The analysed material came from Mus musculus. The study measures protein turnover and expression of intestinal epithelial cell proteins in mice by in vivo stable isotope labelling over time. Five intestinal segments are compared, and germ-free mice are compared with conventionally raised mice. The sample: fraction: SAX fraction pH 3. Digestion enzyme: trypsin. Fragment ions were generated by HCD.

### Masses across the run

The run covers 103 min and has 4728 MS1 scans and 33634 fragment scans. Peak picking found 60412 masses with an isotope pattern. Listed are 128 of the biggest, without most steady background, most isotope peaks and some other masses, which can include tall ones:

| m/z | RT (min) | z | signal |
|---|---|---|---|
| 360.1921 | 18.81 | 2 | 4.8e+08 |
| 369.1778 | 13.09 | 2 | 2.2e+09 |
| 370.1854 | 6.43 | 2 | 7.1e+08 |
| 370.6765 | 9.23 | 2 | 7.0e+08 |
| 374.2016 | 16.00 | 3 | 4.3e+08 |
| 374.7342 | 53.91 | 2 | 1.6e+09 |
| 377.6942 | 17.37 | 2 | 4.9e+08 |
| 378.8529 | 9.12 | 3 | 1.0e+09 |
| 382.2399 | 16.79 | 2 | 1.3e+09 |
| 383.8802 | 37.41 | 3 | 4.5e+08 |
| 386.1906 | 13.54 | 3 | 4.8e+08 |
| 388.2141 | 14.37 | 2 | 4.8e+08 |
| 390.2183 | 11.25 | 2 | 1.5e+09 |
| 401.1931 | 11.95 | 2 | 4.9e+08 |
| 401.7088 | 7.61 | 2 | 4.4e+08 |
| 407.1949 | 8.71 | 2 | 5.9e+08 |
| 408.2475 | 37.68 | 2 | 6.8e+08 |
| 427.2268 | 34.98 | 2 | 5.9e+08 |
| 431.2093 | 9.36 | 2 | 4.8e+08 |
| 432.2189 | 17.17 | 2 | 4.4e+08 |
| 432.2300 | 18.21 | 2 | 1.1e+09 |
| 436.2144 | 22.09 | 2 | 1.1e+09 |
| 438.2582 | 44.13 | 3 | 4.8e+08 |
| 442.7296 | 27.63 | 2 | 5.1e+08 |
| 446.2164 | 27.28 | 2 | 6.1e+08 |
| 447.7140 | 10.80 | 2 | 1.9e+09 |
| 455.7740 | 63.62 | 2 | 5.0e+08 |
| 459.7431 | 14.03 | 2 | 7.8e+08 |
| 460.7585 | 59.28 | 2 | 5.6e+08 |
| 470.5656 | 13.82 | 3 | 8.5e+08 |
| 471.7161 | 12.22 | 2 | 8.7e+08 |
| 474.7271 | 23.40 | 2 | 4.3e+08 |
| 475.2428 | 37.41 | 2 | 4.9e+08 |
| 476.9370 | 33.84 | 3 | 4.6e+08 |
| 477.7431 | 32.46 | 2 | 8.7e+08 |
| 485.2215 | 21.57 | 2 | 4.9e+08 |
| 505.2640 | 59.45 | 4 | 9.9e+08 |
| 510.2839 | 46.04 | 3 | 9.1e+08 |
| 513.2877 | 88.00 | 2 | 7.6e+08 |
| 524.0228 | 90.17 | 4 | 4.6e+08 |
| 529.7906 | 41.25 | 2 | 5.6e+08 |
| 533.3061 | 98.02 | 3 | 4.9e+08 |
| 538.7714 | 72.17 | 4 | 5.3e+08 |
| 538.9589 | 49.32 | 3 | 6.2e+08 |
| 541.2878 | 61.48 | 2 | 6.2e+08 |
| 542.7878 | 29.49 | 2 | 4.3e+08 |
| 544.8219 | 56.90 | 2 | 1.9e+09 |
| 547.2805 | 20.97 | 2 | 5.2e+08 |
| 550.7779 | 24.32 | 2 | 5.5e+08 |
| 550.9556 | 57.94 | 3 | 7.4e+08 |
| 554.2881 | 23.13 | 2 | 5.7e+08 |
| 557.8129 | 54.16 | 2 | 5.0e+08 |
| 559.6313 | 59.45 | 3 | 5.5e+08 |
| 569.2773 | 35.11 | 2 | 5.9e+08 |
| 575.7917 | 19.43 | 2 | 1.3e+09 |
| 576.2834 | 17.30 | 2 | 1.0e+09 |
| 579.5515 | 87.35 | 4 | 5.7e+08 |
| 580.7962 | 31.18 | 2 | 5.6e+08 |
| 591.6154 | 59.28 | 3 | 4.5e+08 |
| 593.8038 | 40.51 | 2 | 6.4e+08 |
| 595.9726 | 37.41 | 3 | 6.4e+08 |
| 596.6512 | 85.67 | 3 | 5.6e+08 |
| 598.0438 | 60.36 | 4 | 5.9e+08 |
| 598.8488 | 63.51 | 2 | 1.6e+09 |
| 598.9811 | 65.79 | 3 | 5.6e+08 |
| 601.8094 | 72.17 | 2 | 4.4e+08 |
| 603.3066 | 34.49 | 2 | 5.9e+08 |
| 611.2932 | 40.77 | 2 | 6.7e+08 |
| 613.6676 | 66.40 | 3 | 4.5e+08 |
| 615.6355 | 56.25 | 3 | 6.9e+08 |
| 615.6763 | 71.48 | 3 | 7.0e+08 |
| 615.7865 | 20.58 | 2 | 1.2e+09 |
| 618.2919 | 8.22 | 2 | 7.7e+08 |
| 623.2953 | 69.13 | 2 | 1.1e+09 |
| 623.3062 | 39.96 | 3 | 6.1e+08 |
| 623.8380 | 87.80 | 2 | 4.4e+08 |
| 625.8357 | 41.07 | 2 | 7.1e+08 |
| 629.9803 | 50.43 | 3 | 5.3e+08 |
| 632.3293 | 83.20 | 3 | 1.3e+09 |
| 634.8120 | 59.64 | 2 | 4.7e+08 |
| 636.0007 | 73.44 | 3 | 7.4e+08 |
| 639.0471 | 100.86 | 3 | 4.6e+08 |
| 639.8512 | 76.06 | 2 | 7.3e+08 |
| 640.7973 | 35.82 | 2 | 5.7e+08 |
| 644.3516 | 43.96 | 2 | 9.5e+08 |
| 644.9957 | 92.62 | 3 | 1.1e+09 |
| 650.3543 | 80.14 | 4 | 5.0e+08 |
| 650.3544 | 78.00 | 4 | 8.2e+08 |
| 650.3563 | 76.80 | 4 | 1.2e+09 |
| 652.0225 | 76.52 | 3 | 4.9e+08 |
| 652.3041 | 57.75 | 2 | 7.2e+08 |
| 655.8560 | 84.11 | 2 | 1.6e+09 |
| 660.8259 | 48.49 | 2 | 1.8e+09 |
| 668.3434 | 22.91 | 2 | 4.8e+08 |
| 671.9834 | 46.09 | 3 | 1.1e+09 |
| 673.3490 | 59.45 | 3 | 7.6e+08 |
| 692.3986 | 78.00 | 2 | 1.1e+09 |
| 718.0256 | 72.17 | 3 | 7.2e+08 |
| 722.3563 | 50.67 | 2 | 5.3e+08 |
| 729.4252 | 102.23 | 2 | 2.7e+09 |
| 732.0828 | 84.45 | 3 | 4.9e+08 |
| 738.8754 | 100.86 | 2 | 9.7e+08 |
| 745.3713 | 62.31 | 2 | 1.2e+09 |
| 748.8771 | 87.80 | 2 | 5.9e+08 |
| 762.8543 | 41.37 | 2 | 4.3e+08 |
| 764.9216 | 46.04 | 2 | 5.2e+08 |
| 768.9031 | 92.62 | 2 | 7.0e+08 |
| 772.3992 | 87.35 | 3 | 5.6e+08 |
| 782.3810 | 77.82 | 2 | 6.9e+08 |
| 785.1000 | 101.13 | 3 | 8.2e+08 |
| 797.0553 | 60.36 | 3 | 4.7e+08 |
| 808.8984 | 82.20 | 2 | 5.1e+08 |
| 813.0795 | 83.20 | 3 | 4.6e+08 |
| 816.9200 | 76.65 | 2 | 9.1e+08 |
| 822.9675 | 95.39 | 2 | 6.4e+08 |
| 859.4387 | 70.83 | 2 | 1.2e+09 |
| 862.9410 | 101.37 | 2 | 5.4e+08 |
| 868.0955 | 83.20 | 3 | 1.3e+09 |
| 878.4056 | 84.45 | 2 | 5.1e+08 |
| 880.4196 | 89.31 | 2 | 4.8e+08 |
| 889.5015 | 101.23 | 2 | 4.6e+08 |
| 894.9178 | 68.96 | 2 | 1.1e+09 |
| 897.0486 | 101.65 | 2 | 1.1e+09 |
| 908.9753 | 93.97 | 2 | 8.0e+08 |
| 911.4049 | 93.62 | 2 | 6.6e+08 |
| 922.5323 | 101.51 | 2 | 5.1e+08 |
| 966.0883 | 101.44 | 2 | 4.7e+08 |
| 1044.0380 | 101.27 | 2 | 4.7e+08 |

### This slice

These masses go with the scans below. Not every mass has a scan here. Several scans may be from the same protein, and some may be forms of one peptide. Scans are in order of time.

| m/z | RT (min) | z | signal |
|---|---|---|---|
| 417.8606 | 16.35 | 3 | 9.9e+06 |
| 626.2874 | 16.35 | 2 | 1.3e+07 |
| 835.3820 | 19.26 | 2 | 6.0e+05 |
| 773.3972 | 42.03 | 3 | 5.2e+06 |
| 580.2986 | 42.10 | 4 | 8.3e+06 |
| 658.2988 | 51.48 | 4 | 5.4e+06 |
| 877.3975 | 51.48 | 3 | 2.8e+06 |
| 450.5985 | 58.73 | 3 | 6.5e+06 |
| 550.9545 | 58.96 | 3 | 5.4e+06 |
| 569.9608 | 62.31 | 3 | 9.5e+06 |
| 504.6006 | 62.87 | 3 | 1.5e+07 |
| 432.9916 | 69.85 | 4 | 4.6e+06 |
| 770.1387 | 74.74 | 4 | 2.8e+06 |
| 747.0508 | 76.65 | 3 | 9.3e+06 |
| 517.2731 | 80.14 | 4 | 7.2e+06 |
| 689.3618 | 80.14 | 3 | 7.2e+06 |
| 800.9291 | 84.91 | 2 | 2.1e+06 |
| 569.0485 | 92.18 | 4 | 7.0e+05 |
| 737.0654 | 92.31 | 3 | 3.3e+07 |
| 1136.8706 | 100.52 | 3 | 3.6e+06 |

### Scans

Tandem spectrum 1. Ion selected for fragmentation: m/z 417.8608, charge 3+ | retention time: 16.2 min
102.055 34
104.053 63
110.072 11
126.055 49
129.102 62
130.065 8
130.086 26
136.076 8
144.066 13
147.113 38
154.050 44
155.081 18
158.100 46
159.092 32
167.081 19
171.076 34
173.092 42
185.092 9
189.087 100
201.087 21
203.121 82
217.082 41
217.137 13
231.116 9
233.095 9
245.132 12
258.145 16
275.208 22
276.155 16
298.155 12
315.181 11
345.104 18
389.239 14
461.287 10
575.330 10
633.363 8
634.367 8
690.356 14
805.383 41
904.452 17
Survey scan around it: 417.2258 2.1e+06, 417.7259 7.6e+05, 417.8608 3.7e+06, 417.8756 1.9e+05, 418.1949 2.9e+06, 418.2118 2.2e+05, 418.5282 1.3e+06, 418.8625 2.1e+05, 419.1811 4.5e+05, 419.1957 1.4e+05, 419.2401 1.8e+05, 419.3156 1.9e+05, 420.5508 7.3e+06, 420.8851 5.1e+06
Peaks accounted for: 102.055: imm(E); 104.053: imm(M); 129.102: y1-H2O; 130.086: y1-NH3; 147.113: y1; 159.092: imm(W); 189.087: a2; 217.082: b2; 275.208: y2; 345.104: DDN internal; 461.287: y3; 575.330: y4; 690.356: y5; 805.383: y6; 904.452: y7
Best match: SEMVDDNWKK - firm, 99%
Protein: Glutamyl aminopeptidase (Enpep, P16406)

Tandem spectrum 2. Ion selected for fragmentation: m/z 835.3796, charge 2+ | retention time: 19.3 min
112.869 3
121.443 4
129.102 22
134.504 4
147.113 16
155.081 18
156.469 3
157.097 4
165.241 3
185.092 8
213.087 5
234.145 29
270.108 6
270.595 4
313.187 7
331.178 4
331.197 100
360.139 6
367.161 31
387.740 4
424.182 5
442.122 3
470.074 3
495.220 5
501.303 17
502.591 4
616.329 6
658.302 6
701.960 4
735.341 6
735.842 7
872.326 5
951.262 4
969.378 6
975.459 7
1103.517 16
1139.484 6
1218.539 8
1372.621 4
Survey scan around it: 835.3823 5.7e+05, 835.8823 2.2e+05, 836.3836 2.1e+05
Peaks accounted for: 129.102: y1-H2O; 147.113: y1; 155.081: PG internal; 157.097: PS-CO internal; 185.092: PS internal; 213.087: PN(deam) internal; 234.145: y2; 270.108: GPN(deam) internal; 313.187: y3-H2O; 331.197: y3; 360.139: TEE internal; 367.161: PGPN(deam) internal; 424.182: PGPN(deam)G internal; 495.220: PGPN(deam)GA internal; 501.303: y5; 616.329: y6; 658.302: y13++; 735.341: y15++; 735.842: y15++ 13C; 975.459: y9; 1103.517: y11; 1218.539: y12; 1372.621: y14
Best match: EAPGPN(deam)GATEEDGIPSK - firm, 99%
Protein: Choline-phosphate cytidylyltransferase A (Pcyt1a, P49586)

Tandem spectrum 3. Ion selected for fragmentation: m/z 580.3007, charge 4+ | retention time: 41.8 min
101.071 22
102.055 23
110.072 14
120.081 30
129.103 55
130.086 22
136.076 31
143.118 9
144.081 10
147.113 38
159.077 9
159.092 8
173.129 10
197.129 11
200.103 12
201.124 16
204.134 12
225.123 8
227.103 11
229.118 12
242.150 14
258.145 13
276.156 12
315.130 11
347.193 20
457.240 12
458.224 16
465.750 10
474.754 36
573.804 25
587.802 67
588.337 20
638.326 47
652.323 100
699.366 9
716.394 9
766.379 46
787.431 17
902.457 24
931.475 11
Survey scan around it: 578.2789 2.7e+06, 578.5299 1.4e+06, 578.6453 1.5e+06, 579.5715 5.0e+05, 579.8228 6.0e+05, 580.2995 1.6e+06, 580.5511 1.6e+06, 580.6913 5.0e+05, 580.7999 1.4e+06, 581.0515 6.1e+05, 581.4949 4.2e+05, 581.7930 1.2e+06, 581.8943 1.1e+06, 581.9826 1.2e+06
Peaks accounted for: 101.071: imm(Q); 102.055: imm(E); 129.103: y1-H2O; 130.086: y1-NH3; 136.076: imm(Y); 147.113: y1; 200.103: AQ internal; 201.124: ID-CO internal; 227.103: PE internal; 229.118: ID internal; 242.150: QL internal; 258.145: y2-H2O; 276.156: y2; 315.130: DAQ internal; 347.193: y3; 457.240: y4-H2O; 458.224: y4-NH3; 465.750: b8-H2O++; 474.754: b8++; 587.802: b10++; 588.337: y5; 652.323: b11++; 699.366: y6-NH3; 716.394: y6; 766.379: b13++; 787.431: y7; 902.457: y8; 931.475: b8-NH3
Best match: GRVRQYTSPEEIDAQLQAEK - firm, 99%
Protein: 28 kDa heat- and acid-stable phosphoprotein (Pdap1, Q3UHX2)

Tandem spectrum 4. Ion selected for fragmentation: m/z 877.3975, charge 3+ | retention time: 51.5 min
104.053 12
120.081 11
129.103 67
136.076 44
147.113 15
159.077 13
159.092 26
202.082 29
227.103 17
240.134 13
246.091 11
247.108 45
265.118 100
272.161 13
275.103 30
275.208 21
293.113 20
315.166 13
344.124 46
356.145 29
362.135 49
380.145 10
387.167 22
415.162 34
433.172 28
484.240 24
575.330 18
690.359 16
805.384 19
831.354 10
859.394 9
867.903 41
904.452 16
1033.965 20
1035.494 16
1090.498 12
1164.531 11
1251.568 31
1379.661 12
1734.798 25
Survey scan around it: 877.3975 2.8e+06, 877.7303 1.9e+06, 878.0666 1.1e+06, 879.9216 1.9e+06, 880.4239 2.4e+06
Compared with scan 1, this peptide measures about 1378.61 Da heavier. The peaks in common include scan 1's y1, y2, y4, y5, y6 and y7.
Peaks accounted for: 104.053: imm(M); 129.103: y1-H2O; 136.076: imm(Y); 147.113: y1; 159.077: SA internal; 159.092: imm(W); 202.082: SN internal; 227.103: PE internal; 246.091: NM internal; 265.118: a2; 272.161: SAL internal; 275.103: b2-H2O; 275.208: y2; 293.113: b2; 315.166: LSN internal; 356.145: PEE internal; 362.135: b3-H2O; 380.145: b3; 433.172: b4-H2O; 484.240: PEEK internal; 575.330: y4; 690.359: y5; 805.384: y6; 859.394: y14-NH3++; 867.903: y14++; 904.452: y7; 1033.965: y17++; 1035.494: y8; 1090.498: y18++; 1164.531: y9; 1251.568: y10; 1379.661: y11; 1734.798: y14
Best match: EYSALSNMPEEKSEMVDDNWKK - firm, 99%
Protein: Glutamyl aminopeptidase (Enpep, P16406)

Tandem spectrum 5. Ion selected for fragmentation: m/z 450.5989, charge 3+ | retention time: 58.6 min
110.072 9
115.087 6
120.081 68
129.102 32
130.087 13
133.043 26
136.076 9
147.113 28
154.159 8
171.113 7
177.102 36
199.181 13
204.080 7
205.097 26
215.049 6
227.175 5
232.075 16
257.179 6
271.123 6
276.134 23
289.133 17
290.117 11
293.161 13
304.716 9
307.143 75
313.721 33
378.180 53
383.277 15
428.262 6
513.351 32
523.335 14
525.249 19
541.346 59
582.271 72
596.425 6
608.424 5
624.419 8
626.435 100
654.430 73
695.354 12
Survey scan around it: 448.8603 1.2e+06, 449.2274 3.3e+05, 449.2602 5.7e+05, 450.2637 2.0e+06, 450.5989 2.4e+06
Peaks accounted for: 120.081: imm(F); 129.102: y1-H2O; 130.087: y1-NH3; 133.043: imm(C(cam)); 147.113: y1; 171.113: LG internal; 177.102: GF-CO internal; 199.181: a2; 204.080: AC(cam)-CO internal; 205.097: GF internal; 227.175: b2; 232.075: AC(cam) internal; 276.134: GFA internal; 289.133: y2-H2O; 290.117: y2-NH3; 307.143: y2; 378.180: y3; 383.277: b3; 428.262: LRAS internal; 513.351: a5; 523.335: b5-H2O; 525.249: y4; 541.346: b5; 582.271: y5; 626.435: a6; 654.430: b6; 695.354: y6
Best match: LLRASILGFAC(cam)K as its M+1 isotope - firm, 99%
Protein: Glutamyl aminopeptidase (Enpep, P16406)

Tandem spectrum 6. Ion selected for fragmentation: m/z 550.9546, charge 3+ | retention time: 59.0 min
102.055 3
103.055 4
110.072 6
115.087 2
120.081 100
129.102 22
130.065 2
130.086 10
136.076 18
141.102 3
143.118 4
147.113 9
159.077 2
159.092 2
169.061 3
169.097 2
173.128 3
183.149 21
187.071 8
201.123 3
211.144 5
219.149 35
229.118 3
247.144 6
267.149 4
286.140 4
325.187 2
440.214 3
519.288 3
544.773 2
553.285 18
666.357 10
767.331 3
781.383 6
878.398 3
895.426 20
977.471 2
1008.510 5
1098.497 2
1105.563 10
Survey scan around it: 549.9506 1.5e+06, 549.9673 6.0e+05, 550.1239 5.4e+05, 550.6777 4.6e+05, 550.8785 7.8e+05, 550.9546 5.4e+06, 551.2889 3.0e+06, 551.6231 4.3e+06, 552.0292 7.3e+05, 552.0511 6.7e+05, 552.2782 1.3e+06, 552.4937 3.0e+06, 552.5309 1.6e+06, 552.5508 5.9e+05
Peaks accounted for: 102.055: imm(E); 120.081: imm(F); 129.102: y1-H2O; 130.086: y1-NH3; 147.113: y1; 159.077: EG-CO internal; 169.061: EG-H2O internal; 183.149: LP-CO internal; 187.071: EG internal; 201.123: VE-CO internal; 211.144: LP internal; 219.149: a2; 229.118: VE internal; 247.144: b2; 286.140: VEG internal; 325.187: PIN internal; 440.214: PIND internal; 519.288: y4; 544.773: y9-NH3++; 553.285: y9++; 666.357: y5; 781.383: y6; 878.398: y7-NH3; 895.426: y7; 1008.510: y8; 1105.563: y9
Best match: FVEGLPINDFSREK - firm, 99%
Protein: Malate dehydrogenase, cytoplasmic (Mdh1, P14152)

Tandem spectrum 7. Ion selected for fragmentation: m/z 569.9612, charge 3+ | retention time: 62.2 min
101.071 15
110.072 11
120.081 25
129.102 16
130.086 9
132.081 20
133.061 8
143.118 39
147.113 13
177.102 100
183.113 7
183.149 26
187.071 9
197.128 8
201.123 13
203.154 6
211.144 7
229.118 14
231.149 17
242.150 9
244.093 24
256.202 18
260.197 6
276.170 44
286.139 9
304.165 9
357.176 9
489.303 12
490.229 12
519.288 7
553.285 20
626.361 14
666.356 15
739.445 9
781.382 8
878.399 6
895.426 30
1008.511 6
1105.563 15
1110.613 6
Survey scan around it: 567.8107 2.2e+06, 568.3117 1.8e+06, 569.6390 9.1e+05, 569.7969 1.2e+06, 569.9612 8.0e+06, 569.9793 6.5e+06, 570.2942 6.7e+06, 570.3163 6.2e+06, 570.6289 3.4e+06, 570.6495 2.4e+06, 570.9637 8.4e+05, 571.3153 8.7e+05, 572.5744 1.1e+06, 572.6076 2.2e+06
Compared with scan 6, this peptide measures about 57.02 Da heavier. Recurring here: that scan's y1, y4, y5, y6, y7, y8, y9 and y9++. Moved by the same mass: that scan's b2 to 304.165.
Peaks accounted for: 120.081: imm(F); 129.102: y1-H2O; 130.086: y1-NH3; 147.113: y1; 177.102: a1; 183.149: LP-CO internal; 187.071: EG internal; 201.123: VE-CO internal; 211.144: LP internal; 229.118: VE internal; 276.170: a2; 286.139: VEG internal; 304.165: b2; 490.229: b4; 519.288: y4; 553.285: y9++; 666.356: y5; 781.382: y6; 878.399: y7-NH3; 895.426: y7; 1008.511: y8; 1105.563: y9
Best match: (cam)-FVEGLPINDFSREK - fair, 75%
Protein: Malate dehydrogenase, cytoplasmic (Mdh1, P14152), if the peptide is right

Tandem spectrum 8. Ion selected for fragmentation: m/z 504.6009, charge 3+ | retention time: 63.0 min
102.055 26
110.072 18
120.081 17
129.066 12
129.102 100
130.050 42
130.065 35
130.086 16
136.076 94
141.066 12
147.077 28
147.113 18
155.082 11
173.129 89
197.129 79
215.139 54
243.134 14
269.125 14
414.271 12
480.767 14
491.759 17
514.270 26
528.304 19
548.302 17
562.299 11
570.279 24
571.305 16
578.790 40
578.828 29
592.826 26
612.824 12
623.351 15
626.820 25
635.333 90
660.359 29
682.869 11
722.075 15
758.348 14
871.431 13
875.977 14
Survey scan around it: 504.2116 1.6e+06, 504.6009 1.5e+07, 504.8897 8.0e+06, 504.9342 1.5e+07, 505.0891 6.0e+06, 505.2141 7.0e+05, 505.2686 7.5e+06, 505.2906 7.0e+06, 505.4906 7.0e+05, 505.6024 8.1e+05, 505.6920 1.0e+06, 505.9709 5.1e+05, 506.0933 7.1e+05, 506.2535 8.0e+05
Peaks accounted for: 102.055: a1; 129.066: y1-H2O; 130.050: y1-NH3; 136.076: imm(Y); 147.077: y1; 215.139: a2; 243.134: b2; 514.270: y7++; 528.304: b8-H2O++; 562.299: ERLY internal; 570.279: y8-NH3++; 578.790: y8++; 592.826: b9-H2O++; 623.351: b5-H2O; 626.820: y9-NH3++; 635.333: y9++; 682.869: y10-H2O++; 758.348: y5; 871.431: y6
Best match: ELLERLYREYQ - firm, 99%
Protein: Adenosine deaminase (Ada, P03958)

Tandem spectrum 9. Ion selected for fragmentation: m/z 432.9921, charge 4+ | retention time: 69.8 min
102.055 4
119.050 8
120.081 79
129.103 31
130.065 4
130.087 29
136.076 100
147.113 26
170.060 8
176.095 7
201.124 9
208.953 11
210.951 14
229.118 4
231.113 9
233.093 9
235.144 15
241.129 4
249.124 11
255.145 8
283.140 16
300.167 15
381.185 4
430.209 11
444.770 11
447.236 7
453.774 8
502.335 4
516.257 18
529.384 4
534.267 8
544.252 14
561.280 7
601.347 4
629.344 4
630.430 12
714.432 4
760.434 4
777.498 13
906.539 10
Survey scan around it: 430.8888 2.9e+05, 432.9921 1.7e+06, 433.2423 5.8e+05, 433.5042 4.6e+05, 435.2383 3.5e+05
Peaks accounted for: 102.055: imm(E); 120.081: imm(F); 129.103: y1-H2O; 130.087: y1-NH3; 136.076: imm(Y); 147.113: y1; 201.124: VE-CO internal; 229.118: VE internal; 231.113: FT-H2O internal; 249.124: FT internal; 283.140: b3-NH3; 300.167: b3; 430.209: b4-NH3; 444.770: y7-H2O++; 447.236: b4; 453.774: y7++; 529.384: y4; 534.267: EFTR internal; 544.252: b5-NH3; 561.280: b5; 630.430: y5; 777.498: y6; 906.539: y7
Best match: KGNFNYVEFTRILK - firm, 99%
Protein: Myosin regulatory light polypeptide 9 (Myl9, Q9CQ19)

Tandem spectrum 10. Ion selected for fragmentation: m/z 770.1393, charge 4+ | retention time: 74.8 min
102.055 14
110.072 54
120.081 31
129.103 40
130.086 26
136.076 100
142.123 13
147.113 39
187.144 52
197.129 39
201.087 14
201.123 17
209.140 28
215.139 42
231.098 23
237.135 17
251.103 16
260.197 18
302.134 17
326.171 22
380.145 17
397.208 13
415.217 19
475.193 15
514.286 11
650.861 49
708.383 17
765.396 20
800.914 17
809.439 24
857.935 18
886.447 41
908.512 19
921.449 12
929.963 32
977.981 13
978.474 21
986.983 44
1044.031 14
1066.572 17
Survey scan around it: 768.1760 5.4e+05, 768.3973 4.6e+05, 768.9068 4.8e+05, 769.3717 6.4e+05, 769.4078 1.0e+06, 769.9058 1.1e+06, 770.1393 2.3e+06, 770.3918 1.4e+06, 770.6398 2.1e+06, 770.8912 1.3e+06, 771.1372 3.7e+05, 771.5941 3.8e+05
Peaks accounted for: 102.055: imm(E); 129.103: y1-H2O; 130.086: y1-NH3; 136.076: imm(Y); 147.113: y1; 187.144: a2; 197.129: b2-H2O; 201.087: EA internal; 201.123: VT internal; 215.139: b2; 231.098: TE internal; 302.134: TEA internal; 326.171: b3-H2O; 380.145: TDY internal; 397.208: b4-H2O; 415.217: b4; 514.286: b5; 650.861: y12++; 765.396: y14++; 800.914: y15++; 857.935: y16++; 886.447: y17++; 921.449: y18-NH3++; 929.963: y18++; 977.981: y19-H2O++; 978.474: y19-NH3++; 986.983: y19++
Best match: LTEAVVTDYLNSGNANDAVSGVREMRAPK - good, 90%
Protein: Eukaryotic translation initiation factor 4 gamma 2 (Eif4g2, Q62448)

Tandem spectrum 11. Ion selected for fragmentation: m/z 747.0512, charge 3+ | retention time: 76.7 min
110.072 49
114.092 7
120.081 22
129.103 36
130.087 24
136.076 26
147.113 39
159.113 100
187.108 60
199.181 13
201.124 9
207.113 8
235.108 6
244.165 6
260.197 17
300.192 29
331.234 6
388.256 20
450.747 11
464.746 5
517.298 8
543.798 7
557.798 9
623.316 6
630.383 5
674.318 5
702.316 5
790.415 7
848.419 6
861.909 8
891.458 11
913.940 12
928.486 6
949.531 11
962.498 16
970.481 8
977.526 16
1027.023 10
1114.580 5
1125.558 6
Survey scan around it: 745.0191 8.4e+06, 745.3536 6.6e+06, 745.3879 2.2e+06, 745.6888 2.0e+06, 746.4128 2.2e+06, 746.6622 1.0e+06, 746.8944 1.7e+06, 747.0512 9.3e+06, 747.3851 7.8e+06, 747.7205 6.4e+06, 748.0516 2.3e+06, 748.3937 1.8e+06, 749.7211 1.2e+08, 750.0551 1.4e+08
Peaks accounted for: 110.072: imm(H); 129.103: y1-H2O; 130.087: y1-NH3; 136.076: imm(Y); 147.113: y1; 159.113: a2; 187.108: b2; 207.113: YA-CO internal; 235.108: YA internal; 260.197: y2; 300.192: b3; 331.234: y3; 388.256: y4; 517.298: y5; 557.798: b10++; 630.383: y6; 790.415: y7; 848.419: y15++; 891.458: y8; 913.940: y16++; 949.531: a9; 962.498: y9; 970.481: y17++; 977.526: b9; 1027.023: y18++; 1114.580: b10; 1125.558: y10
Best match: SVLIMGRGYHYATC(cam)LEGALK - firm, 99%
Protein: Glutamine--fructose-6-phosphate aminotransferase [isomerizing] 1 (Gfpt1, P47856)

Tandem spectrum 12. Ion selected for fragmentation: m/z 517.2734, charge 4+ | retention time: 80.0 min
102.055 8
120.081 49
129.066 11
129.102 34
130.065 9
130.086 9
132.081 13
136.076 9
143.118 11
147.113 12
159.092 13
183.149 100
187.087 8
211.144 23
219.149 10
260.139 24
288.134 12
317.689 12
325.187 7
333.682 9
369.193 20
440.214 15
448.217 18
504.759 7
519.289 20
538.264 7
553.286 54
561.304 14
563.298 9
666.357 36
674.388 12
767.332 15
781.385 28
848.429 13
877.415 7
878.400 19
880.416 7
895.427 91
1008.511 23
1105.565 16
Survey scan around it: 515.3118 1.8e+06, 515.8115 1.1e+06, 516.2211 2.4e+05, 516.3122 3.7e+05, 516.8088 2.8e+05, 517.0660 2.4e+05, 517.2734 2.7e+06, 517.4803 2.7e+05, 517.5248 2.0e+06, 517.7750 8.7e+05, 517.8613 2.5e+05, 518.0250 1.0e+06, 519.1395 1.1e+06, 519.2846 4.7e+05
Compared with scan 6, the neutral mass is about 415.22 Da heavier. Recurring here: scan 6's y1, y4, y5, y6, y7, y8, y9 and y9++.
Peaks accounted for: 102.055: imm(E); 120.081: imm(F); 129.102: y1-H2O; 130.086: y1-NH3; 147.113: y1; 159.092: imm(W); 183.149: LP-CO internal; 211.144: LP internal; 260.139: a2; 288.134: b2; 325.187: PIN internal; 333.682: y5++; 369.193: y9+++; 440.214: PIND internal; 448.217: y7++; 504.759: y8++; 519.289: y4; 553.286: y9++; 563.298: b4; 666.357: y5; 781.385: y6; 848.429: b7; 877.415: y7-H2O; 878.400: y7-NH3; 895.427: y7; 1008.511: y8; 1105.565: y9
Best match: TWKFVEGLPINDFSREK - firm, 99%
Protein: Malate dehydrogenase, cytoplasmic (Mdh1, P14152)

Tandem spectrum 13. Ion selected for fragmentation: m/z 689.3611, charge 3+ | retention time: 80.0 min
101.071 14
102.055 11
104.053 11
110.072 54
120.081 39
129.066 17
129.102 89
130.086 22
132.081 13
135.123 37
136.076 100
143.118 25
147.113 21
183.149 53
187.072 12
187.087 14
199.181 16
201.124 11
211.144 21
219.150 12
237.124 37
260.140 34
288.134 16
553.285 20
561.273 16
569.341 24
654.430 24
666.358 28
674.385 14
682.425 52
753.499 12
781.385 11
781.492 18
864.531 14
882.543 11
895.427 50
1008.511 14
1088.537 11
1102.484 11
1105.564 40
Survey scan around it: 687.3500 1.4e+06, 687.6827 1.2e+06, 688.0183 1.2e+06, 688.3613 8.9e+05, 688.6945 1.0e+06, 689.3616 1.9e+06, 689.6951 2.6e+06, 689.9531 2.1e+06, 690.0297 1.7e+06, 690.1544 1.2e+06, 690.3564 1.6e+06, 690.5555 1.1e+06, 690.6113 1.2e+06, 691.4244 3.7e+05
The same neutral mass as scan 12, at another charge and at about the same time. Recurring here: scan 12's b2, y1, y5, y6, y7, y8, y9 and y9++.
Peaks accounted for: 102.055: imm(E); 120.081: imm(F); 129.102: y1-H2O; 130.086: y1-NH3; 147.113: y1; 260.140: a2; 288.134: b2; 553.285: y9++; 666.358: y5; 781.385: y6; 895.427: y7; 1008.511: y8; 1088.537: y9-NH3; 1105.564: y9
Best match: TWKFVEGLPINDFSREK - good, 90%
Protein: Malate dehydrogenase, cytoplasmic (Mdh1, P14152)

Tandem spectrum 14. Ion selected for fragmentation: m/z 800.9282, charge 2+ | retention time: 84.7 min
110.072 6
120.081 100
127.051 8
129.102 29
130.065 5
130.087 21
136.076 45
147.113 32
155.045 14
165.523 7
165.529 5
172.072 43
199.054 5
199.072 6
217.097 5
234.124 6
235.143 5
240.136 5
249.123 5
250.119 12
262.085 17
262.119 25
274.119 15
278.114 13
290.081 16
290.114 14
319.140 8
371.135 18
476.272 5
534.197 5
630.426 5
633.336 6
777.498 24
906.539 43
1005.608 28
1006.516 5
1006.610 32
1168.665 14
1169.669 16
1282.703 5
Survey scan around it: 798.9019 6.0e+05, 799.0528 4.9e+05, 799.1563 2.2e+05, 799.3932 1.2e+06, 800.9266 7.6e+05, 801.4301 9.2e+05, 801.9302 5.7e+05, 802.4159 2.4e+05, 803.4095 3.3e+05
Relative to scan 9, this peptide measures about 128.10 Da lighter. Recurring here: scan 9's y1, y5, y6 and y7. Shifted by that mass: scan 9's b3 to 172.072 (b2 here), b4 to 319.140 (b3 here).
Peaks accounted for: 120.081: imm(F); 129.102: y1-H2O; 130.087: y1-NH3; 136.076: imm(Y); 147.113: y1; 155.045: b2-NH3; 172.072: b2; 234.124: NF-CO internal; 249.123: FT internal; 250.119: NY-CO internal; 262.119: NF internal; 278.114: NY internal; 319.140: b3; 630.426: y5; 777.498: y6; 906.539: y7; 1005.608: y8; 1006.610: y8 13C; 1168.665: y9; 1169.669: y9 13C; 1282.703: y10
Best match: GNFNYVEFTRILK - firm, 99%
Protein: Myosin regulatory light polypeptide 9 (Myl9, Q9CQ19)

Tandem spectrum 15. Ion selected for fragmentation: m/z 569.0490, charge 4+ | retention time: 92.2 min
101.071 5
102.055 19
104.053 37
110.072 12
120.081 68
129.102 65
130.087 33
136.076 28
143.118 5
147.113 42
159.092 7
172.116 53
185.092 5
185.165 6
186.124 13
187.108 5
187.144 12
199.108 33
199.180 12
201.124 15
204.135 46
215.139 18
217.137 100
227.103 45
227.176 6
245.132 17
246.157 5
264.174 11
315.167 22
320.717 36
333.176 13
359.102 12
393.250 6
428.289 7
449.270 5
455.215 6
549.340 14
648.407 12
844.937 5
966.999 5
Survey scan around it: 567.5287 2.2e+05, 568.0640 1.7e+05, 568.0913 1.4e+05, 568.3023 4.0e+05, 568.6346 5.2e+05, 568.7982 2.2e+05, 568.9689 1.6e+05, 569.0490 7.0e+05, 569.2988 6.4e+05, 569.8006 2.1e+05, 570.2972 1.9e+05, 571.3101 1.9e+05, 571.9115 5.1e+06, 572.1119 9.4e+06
Peaks accounted for: 101.071: imm(Q); 102.055: imm(E); 104.053: imm(M); 129.102: y1-H2O; 130.087: y1-NH3; 147.113: y1; 186.124: y2-H2O; 187.108: y2-NH3; 204.135: y2; 217.137: a2; 245.132: b2; 315.167: y3-H2O; 333.176: y3; 455.215: PEID internal; 844.937: y14++
Best match: MLPEIDQNKDRMLEILEGK as its M+1 isotope - good, 90%
Protein: Eukaryotic translation initiation factor 4 gamma 2 (Eif4g2, Q62448)

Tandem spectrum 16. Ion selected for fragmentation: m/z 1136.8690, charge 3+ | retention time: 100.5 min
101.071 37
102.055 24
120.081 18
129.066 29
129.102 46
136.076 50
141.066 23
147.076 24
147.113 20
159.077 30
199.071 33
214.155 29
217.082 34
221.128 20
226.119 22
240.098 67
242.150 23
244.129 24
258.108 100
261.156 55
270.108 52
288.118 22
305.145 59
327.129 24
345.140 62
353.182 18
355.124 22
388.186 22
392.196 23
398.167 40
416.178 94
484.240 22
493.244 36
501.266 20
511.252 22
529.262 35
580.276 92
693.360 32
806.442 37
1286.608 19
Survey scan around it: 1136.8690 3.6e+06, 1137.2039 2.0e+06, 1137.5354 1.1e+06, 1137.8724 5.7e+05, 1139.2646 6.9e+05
Peaks accounted for: 101.071: imm(Q); 102.055: imm(E); 129.102: y1-H2O; 136.076: imm(Y); 141.066: b2-H2O; 147.113: y1; 159.077: b2; 199.071: SE-H2O internal; 214.155: QI-CO internal; 217.082: SE internal; 240.098: EQ-H2O internal; 242.150: QI internal; 244.129: y2-NH3; 258.108: EQ internal; 261.156: y2; 270.108: b3-H2O; 288.118: b3; 327.129: SEQ-H2O internal; 345.140: SEQ internal; 388.186: a4; 392.196: y3; 398.167: b4-H2O; 416.178: b4; 493.244: y4; 501.266: a5; 511.252: b5-H2O; 529.262: b5; 580.276: y5; 693.360: y6; 806.442: y7; 1286.608: y22++
Best match: ASEQIYGSPSSSPYEC(cam)LRQSC(cam)TILISTMNK as its M+1 isotope - good, 90%
Protein: Dynactin subunit 1 (Dctn1, O08788)

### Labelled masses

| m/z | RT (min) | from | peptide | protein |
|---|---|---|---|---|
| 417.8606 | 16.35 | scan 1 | SEMVDDNWKK | Enpep |
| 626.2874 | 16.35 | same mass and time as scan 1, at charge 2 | SEMVDDNWKK | Enpep |
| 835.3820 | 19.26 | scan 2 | EAPGPN(deam)GATEEDGIPSK | Pcyt1a |
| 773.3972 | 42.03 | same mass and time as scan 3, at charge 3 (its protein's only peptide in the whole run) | GRVRQYTSPEEIDAQLQAEK | Pdap1 (rests on one peptide) |
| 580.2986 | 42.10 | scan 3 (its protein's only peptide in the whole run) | GRVRQYTSPEEIDAQLQAEK | Pdap1 (rests on one peptide) |
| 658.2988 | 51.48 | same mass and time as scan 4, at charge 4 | EYSALSNMPEEKSEMVDDNWKK | Enpep |
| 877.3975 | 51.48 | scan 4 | EYSALSNMPEEKSEMVDDNWKK | Enpep |
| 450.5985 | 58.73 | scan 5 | LLRASILGFAC(cam)K as its M+1 isotope | Enpep |
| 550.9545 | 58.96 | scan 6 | FVEGLPINDFSREK | Mdh1 |
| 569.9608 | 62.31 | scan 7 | (cam)-FVEGLPINDFSREK (uncertain) | Mdh1, if the peptide is right |
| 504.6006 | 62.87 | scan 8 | ELLERLYREYQ | Ada |
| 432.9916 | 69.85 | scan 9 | KGNFNYVEFTRILK | Myl9 |
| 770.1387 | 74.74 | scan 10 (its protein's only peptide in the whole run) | LTEAVVTDYLNSGNANDAVSGVREMRAPK | Eif4g2 (rests on one peptide) |
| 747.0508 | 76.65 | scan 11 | SVLIMGRGYHYATC(cam)LEGALK | Gfpt1 |
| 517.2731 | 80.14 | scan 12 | TWKFVEGLPINDFSREK | Mdh1 |
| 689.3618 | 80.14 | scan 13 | TWKFVEGLPINDFSREK | Mdh1 |
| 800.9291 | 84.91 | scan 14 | GNFNYVEFTRILK | Myl9 |
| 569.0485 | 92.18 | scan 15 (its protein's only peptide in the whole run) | MLPEIDQNKDRMLEILEGK as its M+1 isotope | Eif4g2 (rests on one peptide) |
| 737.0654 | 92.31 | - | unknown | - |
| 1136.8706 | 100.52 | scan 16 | ASEQIYGSPSSSPYEC(cam)LRQSC(cam)TILISTMNK as its M+1 isotope | Dctn1 |

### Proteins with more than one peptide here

- Scans 1, 4 and 5: 3 peptides of Glutamyl aminopeptidase (Enpep, P16406). These scans cover residues 244-265 and 734-745 of its 945 residues.
- Scans 6, 12 and 13: 2 peptides of Malate dehydrogenase, cytoplasmic (Mdh1, P14152). These scans cover residues 296-312 of its 334 residues. Scan 7 may belong here too.
- Scans 9 and 14: 2 peptides of Myosin regulatory light polypeptide 9 (Myl9, Q9CQ19). These scans cover residues 151-164 of its 172 residues.
- Scans 10 and 15: 2 peptides of Eukaryotic translation initiation factor 4 gamma 2 (Eif4g2, Q62448). These scans cover residues 546-574 and 703-721 of its 906 residues.